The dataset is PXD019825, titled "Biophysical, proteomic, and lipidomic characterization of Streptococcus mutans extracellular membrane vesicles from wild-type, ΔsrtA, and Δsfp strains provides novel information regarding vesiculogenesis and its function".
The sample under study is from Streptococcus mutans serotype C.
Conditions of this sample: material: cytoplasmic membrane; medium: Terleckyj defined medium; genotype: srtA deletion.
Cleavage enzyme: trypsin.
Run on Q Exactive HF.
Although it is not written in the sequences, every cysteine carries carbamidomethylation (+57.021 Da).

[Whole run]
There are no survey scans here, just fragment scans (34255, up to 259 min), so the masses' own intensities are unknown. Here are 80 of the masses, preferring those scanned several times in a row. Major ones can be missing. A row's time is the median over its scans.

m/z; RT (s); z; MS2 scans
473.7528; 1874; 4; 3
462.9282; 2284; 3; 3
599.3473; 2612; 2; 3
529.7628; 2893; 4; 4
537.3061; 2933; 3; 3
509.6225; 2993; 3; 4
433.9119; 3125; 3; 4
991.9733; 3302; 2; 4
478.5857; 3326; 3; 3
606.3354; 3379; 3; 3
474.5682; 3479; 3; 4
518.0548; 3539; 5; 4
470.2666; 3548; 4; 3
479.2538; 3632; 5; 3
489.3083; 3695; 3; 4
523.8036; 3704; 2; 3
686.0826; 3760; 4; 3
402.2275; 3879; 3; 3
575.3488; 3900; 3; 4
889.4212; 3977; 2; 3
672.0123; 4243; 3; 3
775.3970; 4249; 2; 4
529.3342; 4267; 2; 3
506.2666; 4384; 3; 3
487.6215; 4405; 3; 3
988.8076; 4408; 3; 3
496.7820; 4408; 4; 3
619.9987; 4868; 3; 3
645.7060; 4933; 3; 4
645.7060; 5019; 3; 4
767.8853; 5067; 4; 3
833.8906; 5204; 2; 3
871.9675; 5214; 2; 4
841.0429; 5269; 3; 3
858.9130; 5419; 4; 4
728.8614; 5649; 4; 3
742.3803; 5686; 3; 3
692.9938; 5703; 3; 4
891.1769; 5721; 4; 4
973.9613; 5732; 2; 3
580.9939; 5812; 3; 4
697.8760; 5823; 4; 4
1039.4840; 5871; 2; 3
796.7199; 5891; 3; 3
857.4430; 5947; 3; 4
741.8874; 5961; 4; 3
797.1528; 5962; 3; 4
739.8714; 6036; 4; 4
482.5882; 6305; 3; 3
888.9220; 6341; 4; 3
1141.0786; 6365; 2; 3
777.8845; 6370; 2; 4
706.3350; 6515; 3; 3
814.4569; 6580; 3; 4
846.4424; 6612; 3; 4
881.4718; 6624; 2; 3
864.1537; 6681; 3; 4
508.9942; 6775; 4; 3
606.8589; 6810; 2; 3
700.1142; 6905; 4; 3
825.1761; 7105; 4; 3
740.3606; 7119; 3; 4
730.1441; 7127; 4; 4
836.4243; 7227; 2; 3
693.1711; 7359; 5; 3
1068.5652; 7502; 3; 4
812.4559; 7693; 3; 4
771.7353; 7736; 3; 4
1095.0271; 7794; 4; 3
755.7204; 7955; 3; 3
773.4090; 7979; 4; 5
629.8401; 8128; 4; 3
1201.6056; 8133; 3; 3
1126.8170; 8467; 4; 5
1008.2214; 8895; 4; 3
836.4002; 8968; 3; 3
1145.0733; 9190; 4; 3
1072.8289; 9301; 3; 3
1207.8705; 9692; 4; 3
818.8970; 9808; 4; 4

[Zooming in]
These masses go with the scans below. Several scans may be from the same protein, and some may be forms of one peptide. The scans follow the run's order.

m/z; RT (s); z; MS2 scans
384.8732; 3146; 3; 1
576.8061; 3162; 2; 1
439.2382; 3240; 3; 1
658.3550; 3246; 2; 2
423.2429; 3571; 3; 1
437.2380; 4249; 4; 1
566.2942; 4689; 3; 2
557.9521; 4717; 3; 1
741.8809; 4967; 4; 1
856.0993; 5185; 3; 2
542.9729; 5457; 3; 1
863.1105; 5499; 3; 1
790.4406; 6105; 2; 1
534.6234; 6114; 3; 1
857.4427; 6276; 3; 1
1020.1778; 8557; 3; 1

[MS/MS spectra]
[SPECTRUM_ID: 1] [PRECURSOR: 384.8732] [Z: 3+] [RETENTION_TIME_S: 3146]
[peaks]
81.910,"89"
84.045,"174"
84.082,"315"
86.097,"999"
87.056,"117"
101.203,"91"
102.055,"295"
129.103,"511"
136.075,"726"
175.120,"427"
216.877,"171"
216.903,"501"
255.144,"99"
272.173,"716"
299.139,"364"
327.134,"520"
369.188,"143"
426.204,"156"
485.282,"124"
Explained peaks: [(175.120, "y1+ +R"), (272.173, "y2+ +P"), (485.282, "y4+ +VN"), (327.134, "b2+ +YY"), (426.204, "b3+ +V"), (255.144, "y2-NH3+"), (369.188, "y3-NH3+"), (299.139, "a2+"), (84.045, "E-H2O immonium"), (86.097, "L/I immonium"), (87.056, "N immonium"), (102.055, "E immonium"), (136.075, "Y immonium")]
Candidate: YYVIEVNPR
Confidence: 99%
Competing matches: n/a
Source protein: Carbamoyl phosphate synthase large chain (carB, Q8DUP3)

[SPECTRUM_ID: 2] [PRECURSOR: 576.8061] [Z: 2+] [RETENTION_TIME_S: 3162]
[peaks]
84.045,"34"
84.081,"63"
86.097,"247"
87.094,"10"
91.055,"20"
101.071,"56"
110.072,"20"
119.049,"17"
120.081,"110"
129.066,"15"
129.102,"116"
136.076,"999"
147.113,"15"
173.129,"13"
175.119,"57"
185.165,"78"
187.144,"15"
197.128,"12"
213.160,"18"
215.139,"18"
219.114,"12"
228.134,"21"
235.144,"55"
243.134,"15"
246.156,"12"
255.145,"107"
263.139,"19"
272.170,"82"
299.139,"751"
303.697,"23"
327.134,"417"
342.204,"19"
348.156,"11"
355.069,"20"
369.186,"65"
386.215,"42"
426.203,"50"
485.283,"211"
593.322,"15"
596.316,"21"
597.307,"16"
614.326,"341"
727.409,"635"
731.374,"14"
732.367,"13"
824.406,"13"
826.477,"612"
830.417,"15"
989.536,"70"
The same neutral mass as scan 1, at another charge and at about the same time. The peaks in common include that scan's b2+, b3+, y1+, y2+ and y4+.
Explained peaks: [(175.119, "y1+ +R"), (272.170, "y2+ +P"), (386.215, "y3+ +N"), (485.283, "y4+ +V"), (614.326, "y5+ +E"), (727.409, "y6+ +I"), (826.477, "y7+ +V"), (989.536, "y8+ +Y"), (327.134, "b2+ +YY"), (426.203, "b3+ +V"), (255.145, "y2-NH3+"), (369.186, "y3-NH3+"), (596.316, "y5-H2O+"), (299.139, "a2+"), (185.165, "internal VI-CO"), (213.160, "internal VI"), (215.139, "internal IE-CO"), (235.144, "internal YV-CO"), (243.134, "internal IE"), (263.139, "internal YV"), (342.204, "internal VIE"), (84.045, "E-H2O immonium"), (86.097, "L/I immonium"), (136.076, "Y immonium")]
Candidate: YYVIEVNPR
Confidence: 99%
Competing matches: n/a
Source protein: Carbamoyl phosphate synthase large chain (carB, Q8DUP3)

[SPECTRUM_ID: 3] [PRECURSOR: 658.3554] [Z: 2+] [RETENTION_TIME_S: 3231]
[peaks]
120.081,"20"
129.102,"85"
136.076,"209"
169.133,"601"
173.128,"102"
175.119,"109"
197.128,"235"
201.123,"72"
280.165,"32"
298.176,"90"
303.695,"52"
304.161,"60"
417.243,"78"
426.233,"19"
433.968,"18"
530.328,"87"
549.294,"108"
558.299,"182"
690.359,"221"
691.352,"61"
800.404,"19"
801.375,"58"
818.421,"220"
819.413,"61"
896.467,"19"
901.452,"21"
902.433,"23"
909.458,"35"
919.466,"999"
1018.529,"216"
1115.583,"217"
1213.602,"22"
Explained peaks: [(175.119, "y1+ +R"), (304.161, "y2+ +E"), (417.243, "y3+ +I"), (530.328, "y4+ +L"), (690.359, "y5+ +C"), (818.421, "y6+ +Q"), (919.466, "y7+ +T"), (1018.529, "y8+ +V"), (1115.583, "y9+ +P"), (558.299, "y9++"), (201.123, "b2+ +LS"), (298.176, "b3+ +P"), (800.404, "y6-H2O+"), (901.452, "y7-H2O+"), (902.433, "y7-NH3+"), (549.294, "y9-H2O++"), (280.165, "b3-H2O+"), (173.128, "a2+"), (169.133, "internal PV-CO"), (197.128, "internal PV"), (426.233, "internal PVTQ")]
Candidate: LSPVTQCLIER
Confidence: 99%
Competing matches: n/a
Source protein: Carbamoyl phosphate synthase large chain (carB, Q8DUP3)

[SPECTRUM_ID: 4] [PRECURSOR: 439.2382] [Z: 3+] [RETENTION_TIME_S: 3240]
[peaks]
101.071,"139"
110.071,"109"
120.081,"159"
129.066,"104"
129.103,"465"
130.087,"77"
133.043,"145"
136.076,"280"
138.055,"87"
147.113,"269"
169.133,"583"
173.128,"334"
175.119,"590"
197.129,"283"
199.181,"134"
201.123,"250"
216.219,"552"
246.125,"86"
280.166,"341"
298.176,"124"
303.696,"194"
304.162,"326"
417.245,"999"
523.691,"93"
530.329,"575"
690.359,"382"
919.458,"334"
The same neutral mass as scan 3, in a different charge state and at about the same time. The peaks in common include that scan's b2+, b3+, y1+, y2+, y3+, y4+, y5+ and y7+.
Explained peaks: [(175.119, "y1+ +R"), (304.162, "y2+ +E"), (417.245, "y3+ +I"), (530.329, "y4+ +L"), (690.359, "y5+ +C"), (919.458, "y7+ +TQ"), (201.123, "b2+ +LS"), (298.176, "b3+ +P"), (280.166, "b3-H2O+"), (173.128, "a2+"), (169.133, "internal PV-CO"), (197.129, "internal PV"), (101.071, "Q immonium"), (133.043, "C(cam) immonium")]
Candidate: LSPVTQCLIER
Confidence: 99%
Competing matches: n/a
Source protein: Carbamoyl phosphate synthase large chain (carB, Q8DUP3)

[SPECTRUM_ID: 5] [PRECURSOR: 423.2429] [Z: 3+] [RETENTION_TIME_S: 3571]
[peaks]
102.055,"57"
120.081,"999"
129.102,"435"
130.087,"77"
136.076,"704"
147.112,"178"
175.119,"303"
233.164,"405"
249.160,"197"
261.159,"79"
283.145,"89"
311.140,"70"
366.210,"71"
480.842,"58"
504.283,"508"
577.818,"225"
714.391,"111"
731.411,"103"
Explained peaks: [(175.119, "y1+ +R"), (731.411, "y6+"), (366.210, "y6++"), (504.283, "y8++ +YL"), (577.818, "y9++ +F"), (261.159, "b2+ +LF"), (714.391, "y6-NH3+"), (233.164, "a2+"), (283.145, "internal FY-CO"), (311.140, "internal FY"), (102.055, "E immonium"), (120.081, "F immonium"), (136.076, "Y immonium")]
Candidate: LFYLSEAIRR
Confidence: 90%
Competing matches: n/a
Source protein: Carbamoyl phosphate synthase large chain (carB, Q8DUP3)

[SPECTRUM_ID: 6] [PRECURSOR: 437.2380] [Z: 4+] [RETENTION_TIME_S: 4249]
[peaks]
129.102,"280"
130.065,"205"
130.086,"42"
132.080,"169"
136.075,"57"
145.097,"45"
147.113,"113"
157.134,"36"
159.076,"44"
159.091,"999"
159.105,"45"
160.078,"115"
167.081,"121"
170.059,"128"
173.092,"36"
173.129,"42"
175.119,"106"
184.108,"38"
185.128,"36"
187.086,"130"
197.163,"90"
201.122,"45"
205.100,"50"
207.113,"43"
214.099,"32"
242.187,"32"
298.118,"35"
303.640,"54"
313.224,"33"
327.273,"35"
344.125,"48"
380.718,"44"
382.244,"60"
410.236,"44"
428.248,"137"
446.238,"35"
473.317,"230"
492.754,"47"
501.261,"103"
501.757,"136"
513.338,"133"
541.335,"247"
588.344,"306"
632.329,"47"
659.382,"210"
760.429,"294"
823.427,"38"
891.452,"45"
Explained peaks: [(147.113, "y1+ +K"), (473.317, "y4+ +AVR"), (588.344, "y5+ +D"), (659.382, "y6+ +A"), (760.429, "y7+ +T"), (380.718, "y7++"), (446.238, "y8++ +M"), (242.187, "b2+ +KI"), (313.224, "b3+ +A"), (428.248, "b4+ +D"), (541.335, "b5+ +I"), (129.102, "y1-H2O+"), (130.086, "y1-NH3+"), (501.261, "y9-H2O++"), (501.757, "y9-NH3++"), (410.236, "b4-H2O+"), (513.338, "a5+"), (145.097, "internal TA-CO"), (157.134, "internal IA-CO"), (173.092, "internal TA"), (185.128, "internal IA"), (159.091, "W immonium")]
Candidate: KIADIWQMTADAVRK
Confidence: 99%
Competing matches: n/a
Source protein: Carbamoyl phosphate synthase large chain (carB, Q8DUP3)

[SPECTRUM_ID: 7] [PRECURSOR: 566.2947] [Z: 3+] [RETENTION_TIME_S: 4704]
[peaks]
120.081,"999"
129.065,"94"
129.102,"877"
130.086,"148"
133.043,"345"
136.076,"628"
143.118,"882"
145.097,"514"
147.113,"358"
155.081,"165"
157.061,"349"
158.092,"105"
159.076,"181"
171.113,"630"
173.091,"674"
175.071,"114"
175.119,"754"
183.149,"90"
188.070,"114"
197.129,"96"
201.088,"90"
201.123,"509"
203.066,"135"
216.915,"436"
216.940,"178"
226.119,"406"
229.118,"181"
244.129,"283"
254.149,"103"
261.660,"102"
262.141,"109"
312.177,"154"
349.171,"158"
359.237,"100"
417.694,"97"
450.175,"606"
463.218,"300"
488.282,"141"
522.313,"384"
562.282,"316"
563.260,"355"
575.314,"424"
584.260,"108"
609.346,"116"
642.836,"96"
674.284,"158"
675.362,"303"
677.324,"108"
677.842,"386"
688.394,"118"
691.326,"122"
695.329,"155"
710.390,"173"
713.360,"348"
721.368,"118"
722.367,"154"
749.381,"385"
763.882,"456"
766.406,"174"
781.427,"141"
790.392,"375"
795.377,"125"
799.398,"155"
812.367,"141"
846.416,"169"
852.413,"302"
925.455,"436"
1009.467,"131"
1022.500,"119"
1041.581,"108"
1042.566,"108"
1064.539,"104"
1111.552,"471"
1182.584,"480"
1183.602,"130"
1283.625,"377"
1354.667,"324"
Explained peaks: [(175.119, "y1+ +R"), (359.237, "y3+ +AI"), (488.282, "y4+ +E"), (575.314, "y5+ +S"), (688.394, "y6+ +L"), (749.381, "y12++"), (846.416, "b7+"), (1009.467, "b8+ +Y"), (158.092, "y1-NH3+"), (120.081, "F immonium"), (136.076, "Y immonium")]
Candidate: AQDDRLFYLSEAIR
Confidence: 99%
Competing matches: n/a
Source protein: Carbamoyl phosphate synthase large chain (carB, Q8DUP3)

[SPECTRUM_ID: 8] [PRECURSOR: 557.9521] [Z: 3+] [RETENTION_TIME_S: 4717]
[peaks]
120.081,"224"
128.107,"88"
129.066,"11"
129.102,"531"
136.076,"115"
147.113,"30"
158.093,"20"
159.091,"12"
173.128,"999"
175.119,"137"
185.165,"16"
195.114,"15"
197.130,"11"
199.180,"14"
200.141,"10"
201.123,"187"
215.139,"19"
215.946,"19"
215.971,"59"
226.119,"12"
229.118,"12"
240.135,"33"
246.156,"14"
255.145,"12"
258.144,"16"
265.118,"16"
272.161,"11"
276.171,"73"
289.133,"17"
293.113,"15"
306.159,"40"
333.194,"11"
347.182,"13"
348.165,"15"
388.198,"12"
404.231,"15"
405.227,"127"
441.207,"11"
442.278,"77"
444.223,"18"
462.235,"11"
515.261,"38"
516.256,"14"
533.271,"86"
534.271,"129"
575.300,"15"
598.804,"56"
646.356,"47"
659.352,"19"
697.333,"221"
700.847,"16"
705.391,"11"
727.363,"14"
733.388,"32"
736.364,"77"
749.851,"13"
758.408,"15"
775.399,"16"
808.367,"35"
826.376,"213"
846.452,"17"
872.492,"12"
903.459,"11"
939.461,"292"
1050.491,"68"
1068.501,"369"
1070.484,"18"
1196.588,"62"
Explained peaks: [(175.119, "y1+ +R"), (306.159, "y2+ +M"), (405.227, "y3+ +V"), (534.271, "y4+ +E"), (697.333, "y5+ +Y"), (826.376, "y6+ +E"), (939.461, "y7+ +I"), (1068.501, "y8+ +E"), (1196.588, "y9+ +K"), (598.804, "y9++"), (700.847, "y11++ +GF"), (736.364, "y12++ +A"), (201.123, "b2+ +SI"), (272.161, "b3+ +A"), (733.388, "b7+"), (158.093, "y1-NH3+"), (289.133, "y2-NH3+"), (388.198, "y3-NH3+"), (516.256, "y4-H2O+"), (808.367, "y6-H2O+"), (1050.491, "y8-H2O+"), (727.363, "y12-H2O++"), (173.128, "a2+"), (705.391, "a7+"), (129.066, "internal AG"), (229.118, "internal EV"), (240.135, "internal KE-H2O"), (258.144, "internal KE"), (265.118, "internal EY-CO"), (276.171, "internal FK"), (293.113, "internal EY"), (333.194, "internal GFK"), (404.231, "internal AGFK"), (462.235, "internal GFKE"), (120.081, "F immonium"), (136.076, "Y immonium")]
Candidate: SIAGFKEIEYEVMR
Confidence: 99%
Competing matches: n/a
Source protein: Carbamoyl phosphate synthase large chain (carB, Q8DUP3)

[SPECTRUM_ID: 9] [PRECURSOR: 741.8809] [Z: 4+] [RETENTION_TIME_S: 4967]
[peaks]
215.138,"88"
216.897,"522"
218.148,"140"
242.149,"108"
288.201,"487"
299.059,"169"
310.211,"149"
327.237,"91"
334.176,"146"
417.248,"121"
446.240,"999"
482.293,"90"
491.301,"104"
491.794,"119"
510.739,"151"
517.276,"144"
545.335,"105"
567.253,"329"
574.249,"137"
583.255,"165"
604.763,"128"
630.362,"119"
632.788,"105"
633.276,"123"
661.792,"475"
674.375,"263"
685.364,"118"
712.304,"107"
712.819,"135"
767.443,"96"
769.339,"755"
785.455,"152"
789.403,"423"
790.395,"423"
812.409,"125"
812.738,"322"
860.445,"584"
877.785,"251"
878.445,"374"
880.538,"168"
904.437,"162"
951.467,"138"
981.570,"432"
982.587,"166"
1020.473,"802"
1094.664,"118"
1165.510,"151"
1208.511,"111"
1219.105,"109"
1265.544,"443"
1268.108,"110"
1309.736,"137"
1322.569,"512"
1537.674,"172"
Explained peaks: [(288.201, "y2+ +LR"), (417.248, "y3+ +E"), (545.335, "y4+ +K"), (674.375, "y5+ +E"), (789.403, "y6+ +D"), (860.445, "y7+ +A"), (1020.473, "y8+ +C"), (510.739, "y8++"), (1208.511, "y10+ +GM"), (604.763, "y10++"), (1265.544, "y11+ +G"), (633.276, "y11++"), (1322.569, "y12+ +G"), (661.792, "y12++"), (712.304, "y13++ +T"), (1537.674, "y15+ +GG"), (769.339, "y15++"), (812.409, "y23+++"), (877.785, "y25+++ +PV"), (334.176, "b3+ +IGY"), (567.253, "y9-H2O++"), (880.538, "b8-H2O+"), (215.138, "internal TL"), (310.211, "internal PVI"), (812.738, "y23+++ isotope")]
Candidate: IGYPVIVRPAFTLGGTGGGMCADEKELR
Confidence: 90%
Competing matches: n/a
Source protein: Carbamoyl phosphate synthase large chain (carB, Q8DUP3)

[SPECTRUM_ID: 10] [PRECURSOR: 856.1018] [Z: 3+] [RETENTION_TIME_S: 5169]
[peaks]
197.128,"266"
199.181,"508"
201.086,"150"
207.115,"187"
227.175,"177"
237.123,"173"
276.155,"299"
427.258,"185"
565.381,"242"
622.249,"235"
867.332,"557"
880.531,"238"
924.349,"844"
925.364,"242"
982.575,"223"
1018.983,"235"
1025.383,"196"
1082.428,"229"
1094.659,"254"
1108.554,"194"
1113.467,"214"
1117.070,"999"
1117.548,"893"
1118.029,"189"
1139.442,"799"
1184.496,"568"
Relative to scan 9, this peptide measures about 398.21 Da lighter. Shifted by that mass: that scan's y8+ to 622.249 (y5+ here), y11+ to 867.332 (y8+ here), y12+ to 924.349 (y9+ here), y15+ to 1139.442 (y12+ here).
Explained peaks: [(276.155, "y2+ +EK"), (622.249, "y5+ +CAD"), (867.332, "y8+ +GGM"), (924.349, "y9+ +G"), (1025.383, "y10+ +T"), (1082.428, "y11+ +G"), (1139.442, "y12+ +G"), (1018.983, "y20++"), (1117.070, "y22++ +PV"), (1108.554, "y22-NH3++"), (880.531, "b8-H2O+"), (197.128, "internal PV"), (565.381, "internal PVIVR")]
Candidate: IGYPVIVRPAFTLGGTGGGMCADEK
Confidence: 90%
Competing matches: n/a
Source protein: Carbamoyl phosphate synthase large chain (carB, Q8DUP3)

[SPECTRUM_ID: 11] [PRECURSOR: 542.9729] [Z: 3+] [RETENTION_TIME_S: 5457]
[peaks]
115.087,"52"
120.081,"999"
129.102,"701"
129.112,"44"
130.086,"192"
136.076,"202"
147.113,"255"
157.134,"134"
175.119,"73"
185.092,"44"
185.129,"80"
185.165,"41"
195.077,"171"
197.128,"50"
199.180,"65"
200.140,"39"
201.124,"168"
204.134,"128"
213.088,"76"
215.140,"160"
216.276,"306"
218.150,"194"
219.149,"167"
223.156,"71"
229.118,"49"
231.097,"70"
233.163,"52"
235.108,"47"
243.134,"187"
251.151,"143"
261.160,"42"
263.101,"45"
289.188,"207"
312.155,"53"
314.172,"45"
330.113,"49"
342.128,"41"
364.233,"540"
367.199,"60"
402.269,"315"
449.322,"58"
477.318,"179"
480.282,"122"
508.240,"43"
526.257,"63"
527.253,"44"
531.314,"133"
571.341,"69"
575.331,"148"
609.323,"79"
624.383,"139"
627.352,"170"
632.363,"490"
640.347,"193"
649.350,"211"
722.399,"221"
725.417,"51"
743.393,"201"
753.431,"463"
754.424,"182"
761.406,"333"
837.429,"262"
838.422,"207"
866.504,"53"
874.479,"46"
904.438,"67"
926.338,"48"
Explained peaks: [(147.113, "y1+ +K"), (218.150, "y2+ +A"), (289.188, "y3+ +A"), (402.269, "y4+ +L"), (531.314, "y5+ +E"), (632.363, "y6+ +T"), (761.406, "y7+ +E"), (874.479, "y8+ +I"), (364.233, "b3+ +LLH"), (477.318, "b4+ +I"), (624.383, "b5+ +F"), (753.431, "b6+ +E"), (866.504, "b7+ +I"), (129.102, "y1-H2O+"), (130.086, "y1-NH3+"), (200.140, "y2-H2O+"), (201.124, "y2-NH3+"), (743.393, "y7-H2O+"), (199.180, "a2+"), (449.322, "a4+"), (157.134, "internal LA-CO"), (185.129, "internal LA"), (213.088, "internal ET-H2O"), (215.140, "internal EI-CO"), (223.156, "internal LH-CO"), (231.097, "internal ET"), (233.163, "internal IF-CO"), (243.134, "internal EI"), (251.151, "internal LH"), (261.160, "internal IF"), (314.172, "internal ELA"), (120.081, "F immonium")]
Candidate: LLHIFEIETELAAK
Confidence: 99%
Competing matches: n/a
Source protein: Carbamoyl phosphate synthase large chain (carB, Q8DUP3)

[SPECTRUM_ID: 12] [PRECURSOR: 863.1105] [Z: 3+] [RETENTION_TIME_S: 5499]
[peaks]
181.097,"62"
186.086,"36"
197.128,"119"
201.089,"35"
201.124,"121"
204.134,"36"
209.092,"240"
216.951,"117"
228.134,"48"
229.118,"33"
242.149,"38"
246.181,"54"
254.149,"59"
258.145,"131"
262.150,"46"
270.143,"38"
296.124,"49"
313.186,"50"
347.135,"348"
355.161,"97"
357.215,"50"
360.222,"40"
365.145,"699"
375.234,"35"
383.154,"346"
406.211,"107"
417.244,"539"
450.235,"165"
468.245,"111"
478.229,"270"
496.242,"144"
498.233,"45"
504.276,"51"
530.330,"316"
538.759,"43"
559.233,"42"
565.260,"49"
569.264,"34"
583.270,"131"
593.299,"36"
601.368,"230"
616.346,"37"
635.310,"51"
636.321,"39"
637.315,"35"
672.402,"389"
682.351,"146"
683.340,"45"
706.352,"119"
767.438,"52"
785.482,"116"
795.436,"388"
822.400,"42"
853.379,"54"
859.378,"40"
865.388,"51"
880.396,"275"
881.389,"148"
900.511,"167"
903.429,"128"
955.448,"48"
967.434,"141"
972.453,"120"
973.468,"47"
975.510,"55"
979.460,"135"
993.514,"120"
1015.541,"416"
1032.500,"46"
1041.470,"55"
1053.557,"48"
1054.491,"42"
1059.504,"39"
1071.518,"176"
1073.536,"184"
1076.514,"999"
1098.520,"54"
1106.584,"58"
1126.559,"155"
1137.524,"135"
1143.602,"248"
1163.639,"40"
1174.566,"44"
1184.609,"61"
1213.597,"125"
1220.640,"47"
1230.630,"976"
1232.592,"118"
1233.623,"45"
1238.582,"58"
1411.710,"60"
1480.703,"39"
Explained peaks: [(262.150, "y2+ +SR"), (375.234, "y3+ +L"), (504.276, "y4+ +E"), (635.310, "y5+ +M"), (706.352, "y6+ +A"), (853.379, "y7+ +M[+15.9949]"), (967.434, "y8+ +N"), (1137.524, "y10+ +GL"), (1238.582, "y11+ +T"), (1480.703, "y14+ +GGQ"), (498.233, "b4+"), (569.264, "b5+ +A"), (682.351, "b6+ +I"), (795.436, "b7+ +L"), (1163.639, "b11+"), (1220.640, "b12+ +G"), (903.429, "y8-CH4SO+"), (1073.536, "y10-CH4SO+"), (975.510, "b9-H2O+"), (767.438, "a7+")]
Candidate: ERPDAILPTLGGQTGLNM[+15.9949]AMELSR at M+1
Confidence: 90%
Competing matches: n/a
Source protein: Carbamoyl phosphate synthase large chain (carB, Q8DUP3)

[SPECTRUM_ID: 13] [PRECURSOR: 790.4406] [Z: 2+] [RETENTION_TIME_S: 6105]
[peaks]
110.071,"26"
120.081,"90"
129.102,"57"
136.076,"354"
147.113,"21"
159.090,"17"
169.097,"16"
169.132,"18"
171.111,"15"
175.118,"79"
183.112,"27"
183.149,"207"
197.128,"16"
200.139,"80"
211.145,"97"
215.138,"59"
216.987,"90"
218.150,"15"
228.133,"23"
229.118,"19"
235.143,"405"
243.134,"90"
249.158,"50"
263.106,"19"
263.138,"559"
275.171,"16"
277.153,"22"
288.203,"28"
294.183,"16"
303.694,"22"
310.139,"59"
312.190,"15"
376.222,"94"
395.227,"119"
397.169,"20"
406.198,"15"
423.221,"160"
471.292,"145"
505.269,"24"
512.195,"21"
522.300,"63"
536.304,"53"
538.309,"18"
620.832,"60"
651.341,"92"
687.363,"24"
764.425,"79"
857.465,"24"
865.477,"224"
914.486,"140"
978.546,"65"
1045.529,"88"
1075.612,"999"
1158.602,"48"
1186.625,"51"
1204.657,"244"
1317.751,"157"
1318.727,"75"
Explained peaks: [(175.118, "y1+ +R"), (522.300, "y4+ +FVT"), (651.341, "y5+ +E"), (764.425, "y6+ +I"), (865.477, "y7+ +T"), (978.546, "y8+ +I"), (1075.612, "y9+ +P"), (538.309, "y9++"), (1204.657, "y10+ +E"), (1317.751, "y11+ +I"), (263.138, "b2+ +VY"), (376.222, "b3+ +I"), (505.269, "b4+ +E"), (1186.625, "y10-H2O+"), (235.143, "a2+"), (183.149, "internal PI-CO"), (197.128, "internal IT-H2O"), (211.145, "internal PI"), (215.138, "internal IT"), (243.134, "internal IE"), (249.158, "internal YI-CO"), (277.153, "internal YI"), (312.190, "internal PIT"), (406.198, "internal YIE"), (120.081, "F immonium"), (136.076, "Y immonium")]
Candidate: VYIEPITIEFVTR
Confidence: 99%
Competing matches: n/a
Source protein: Carbamoyl phosphate synthase large chain (carB, Q8DUP3)

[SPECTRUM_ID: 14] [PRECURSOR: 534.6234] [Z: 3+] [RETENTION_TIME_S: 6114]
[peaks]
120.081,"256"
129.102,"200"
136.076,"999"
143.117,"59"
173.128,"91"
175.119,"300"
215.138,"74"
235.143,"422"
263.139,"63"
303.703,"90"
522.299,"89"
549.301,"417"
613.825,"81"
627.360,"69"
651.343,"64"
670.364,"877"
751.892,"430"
Relative to scan 13, this peptide measures about 21.98 Da heavier. Recurring here: scan 13's b2+, y1+ and y4+. Moved by the same mass, divided by the ion's charge: that scan's y9++ to 549.301.
Explained peaks: [(175.119, "y1+ +R"), (522.299, "y4+ +FVT"), (549.301, "y9++"), (613.825, "y10++ +E"), (670.364, "y11++ +I"), (751.892, "y12++ +Y"), (263.139, "b2+ +VY"), (235.143, "a2+"), (215.138, "internal IT"), (120.081, "F immonium"), (136.076, "Y immonium")]
Candidate: VYIEPITIEFVTR, carrying a sodium ion in place of a proton (+21.982 Da) at an undetermined site
Confidence: 90%
Competing matches: n/a
Source protein: Carbamoyl phosphate synthase large chain (carB, Q8DUP3)

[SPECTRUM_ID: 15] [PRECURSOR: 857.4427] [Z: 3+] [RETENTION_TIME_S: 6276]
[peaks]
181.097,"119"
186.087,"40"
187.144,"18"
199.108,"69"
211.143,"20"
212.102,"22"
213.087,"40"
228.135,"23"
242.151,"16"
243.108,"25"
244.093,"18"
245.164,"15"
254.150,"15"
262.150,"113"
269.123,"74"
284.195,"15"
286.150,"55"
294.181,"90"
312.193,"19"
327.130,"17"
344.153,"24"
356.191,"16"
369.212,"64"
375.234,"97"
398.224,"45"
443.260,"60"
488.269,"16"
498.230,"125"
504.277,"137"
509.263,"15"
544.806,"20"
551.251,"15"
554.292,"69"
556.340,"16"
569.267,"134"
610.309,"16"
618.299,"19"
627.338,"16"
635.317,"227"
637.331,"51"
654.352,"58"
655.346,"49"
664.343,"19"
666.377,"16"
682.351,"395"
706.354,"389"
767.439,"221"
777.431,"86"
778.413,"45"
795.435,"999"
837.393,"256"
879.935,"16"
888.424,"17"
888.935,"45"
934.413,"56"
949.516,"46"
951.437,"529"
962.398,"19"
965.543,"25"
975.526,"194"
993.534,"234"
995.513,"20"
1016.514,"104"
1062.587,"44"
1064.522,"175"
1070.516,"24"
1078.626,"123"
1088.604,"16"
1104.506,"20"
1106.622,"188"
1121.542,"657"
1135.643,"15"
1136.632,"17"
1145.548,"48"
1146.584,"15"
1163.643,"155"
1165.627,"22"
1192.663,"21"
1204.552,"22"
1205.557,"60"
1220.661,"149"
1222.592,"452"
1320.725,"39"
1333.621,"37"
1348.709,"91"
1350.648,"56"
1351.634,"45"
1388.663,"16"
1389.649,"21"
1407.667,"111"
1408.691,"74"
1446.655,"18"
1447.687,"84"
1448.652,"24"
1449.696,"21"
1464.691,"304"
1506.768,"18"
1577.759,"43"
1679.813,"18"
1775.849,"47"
Explained peaks: [(262.150, "y2+ +SR"), (375.234, "y3+ +L"), (504.277, "y4+ +E"), (635.317, "y5+ +M"), (706.354, "y6+ +A"), (837.393, "y7+ +M"), (951.437, "y8+ +N"), (1064.522, "y9+ +L"), (1121.542, "y10+ +G"), (1222.592, "y11+ +T"), (1350.648, "y12+ +Q"), (1407.667, "y13+ +G"), (1464.691, "y14+ +G"), (286.150, "b2+ +ER"), (498.230, "b4+ +PD"), (569.267, "b5+ +A"), (682.351, "b6+ +I"), (795.435, "b7+ +L"), (398.224, "b7++"), (993.534, "b9+ +PT"), (1106.622, "b10+ +L"), (1163.643, "b11+ +G"), (1220.661, "b12+ +G"), (1348.709, "b13+ +Q"), (934.413, "y8-NH3+"), (1104.506, "y10-NH3+"), (1205.557, "y11-NH3+"), (1333.621, "y12-NH3+"), (1389.649, "y13-H2O+"), (879.935, "y17-NH3++"), (269.123, "b2-NH3+"), (551.251, "b5-H2O+"), (664.343, "b6-H2O+"), (777.431, "b7-H2O+"), (778.413, "b7-NH3+"), (975.526, "b9-H2O+"), (488.269, "b9-H2O++"), (1088.604, "b10-H2O+"), (544.806, "b10-H2O++"), (654.352, "a6+"), (767.439, "a7+"), (965.543, "a9+"), (1078.626, "a10+"), (1135.643, "a11+"), (1192.663, "a12+"), (1320.725, "a13+"), (181.097, "internal PT-H2O"), (186.087, "internal GQ"), (199.108, "internal PT"), (211.143, "internal LP"), (213.087, "internal PD"), (228.135, "internal LN"), (243.108, "internal GGQ"), (294.181, "internal LPT-H2O"), (312.193, "internal LPT"), (344.153, "internal GGQT"), (356.191, "internal LGGQ"), (369.212, "internal PTLG"), (554.292, "internal PTLGGQ")]
Candidate: ERPDAILPTLGGQTGLNMAMELSR
Confidence: 99%
Competing matches: n/a
Source protein: Carbamoyl phosphate synthase large chain (carB, Q8DUP3)

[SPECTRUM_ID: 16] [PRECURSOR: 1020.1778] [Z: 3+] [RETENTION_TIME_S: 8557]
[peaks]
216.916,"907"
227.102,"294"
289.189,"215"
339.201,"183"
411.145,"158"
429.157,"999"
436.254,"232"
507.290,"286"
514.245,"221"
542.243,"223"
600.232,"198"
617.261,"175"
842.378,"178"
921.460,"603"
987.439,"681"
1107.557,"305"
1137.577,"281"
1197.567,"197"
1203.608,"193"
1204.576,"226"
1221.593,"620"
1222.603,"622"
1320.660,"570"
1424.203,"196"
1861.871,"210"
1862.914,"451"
Explained peaks: [(289.189, "y3+ +AAK"), (436.254, "y4+ +F"), (507.290, "y5+ +A"), (339.201, "y7++ +AV"), (921.460, "y9+ +DE"), (1107.557, "y11+ +SV"), (1221.593, "y12+ +N"), (1320.660, "y13+ +V"), (1861.871, "y18+"), (617.261, "b5+"), (987.439, "b8+ +LEQ"), (1197.567, "b10+ +PI"), (1203.608, "y12-H2O+"), (1204.576, "y12-NH3+"), (600.232, "b5-NH3+"), (227.102, "internal PE"), (429.157, "internal PESD"), (542.243, "internal PESDI"), (1222.603, "y12+ isotope")]
Candidate: QLMEDLEQPIPESDIVNSVDEAVAFAAK
Confidence: 90%
Competing matches: n/a
Source protein: Carbamoyl phosphate synthase large chain (carB, Q8DUP3)

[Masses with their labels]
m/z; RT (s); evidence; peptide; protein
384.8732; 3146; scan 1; YYVIEVNPR; carB
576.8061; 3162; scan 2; YYVIEVNPR; carB
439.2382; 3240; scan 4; LSPVTQCLIER; carB
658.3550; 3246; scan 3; LSPVTQCLIER; carB
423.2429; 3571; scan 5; LFYLSEAIRR; carB
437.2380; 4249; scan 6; KIADIWQMTADAVRK; carB
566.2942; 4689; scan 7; AQDDRLFYLSEAIR; carB
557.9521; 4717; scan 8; SIAGFKEIEYEVMR; carB
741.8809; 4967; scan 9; IGYPVIVRPAFTLGGTGGGMCADEKELR; carB
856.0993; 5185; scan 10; IGYPVIVRPAFTLGGTGGGMCADEK; carB
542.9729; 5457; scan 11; LLHIFEIETELAAK; carB
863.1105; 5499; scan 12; ERPDAILPTLGGQTGLNM[+15.9949]AMELSR at M+1; carB
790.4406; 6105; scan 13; VYIEPITIEFVTR; carB
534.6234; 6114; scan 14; VYIEPITIEFVTR and a sodium ion in place of a proton (+21.982 Da), position not fixed by the fragments; carB
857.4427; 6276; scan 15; ERPDAILPTLGGQTGLNMAMELSR; carB
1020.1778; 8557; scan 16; QLMEDLEQPIPESDIVNSVDEAVAFAAK; carB

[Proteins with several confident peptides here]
- Scans 1, 2, 3, 4, 5, 6, 7, 8, 9, 10, 11, 12, 13, 14, 15 and 16: 12 peptides of Carbamoyl phosphate synthase large chain (carB, Q8DUP3). These scans cover residues 64-76, 81-104, 134-189, 198-222, 294-302, 427-441, 462-475 and 494-508 of its 1059 residues.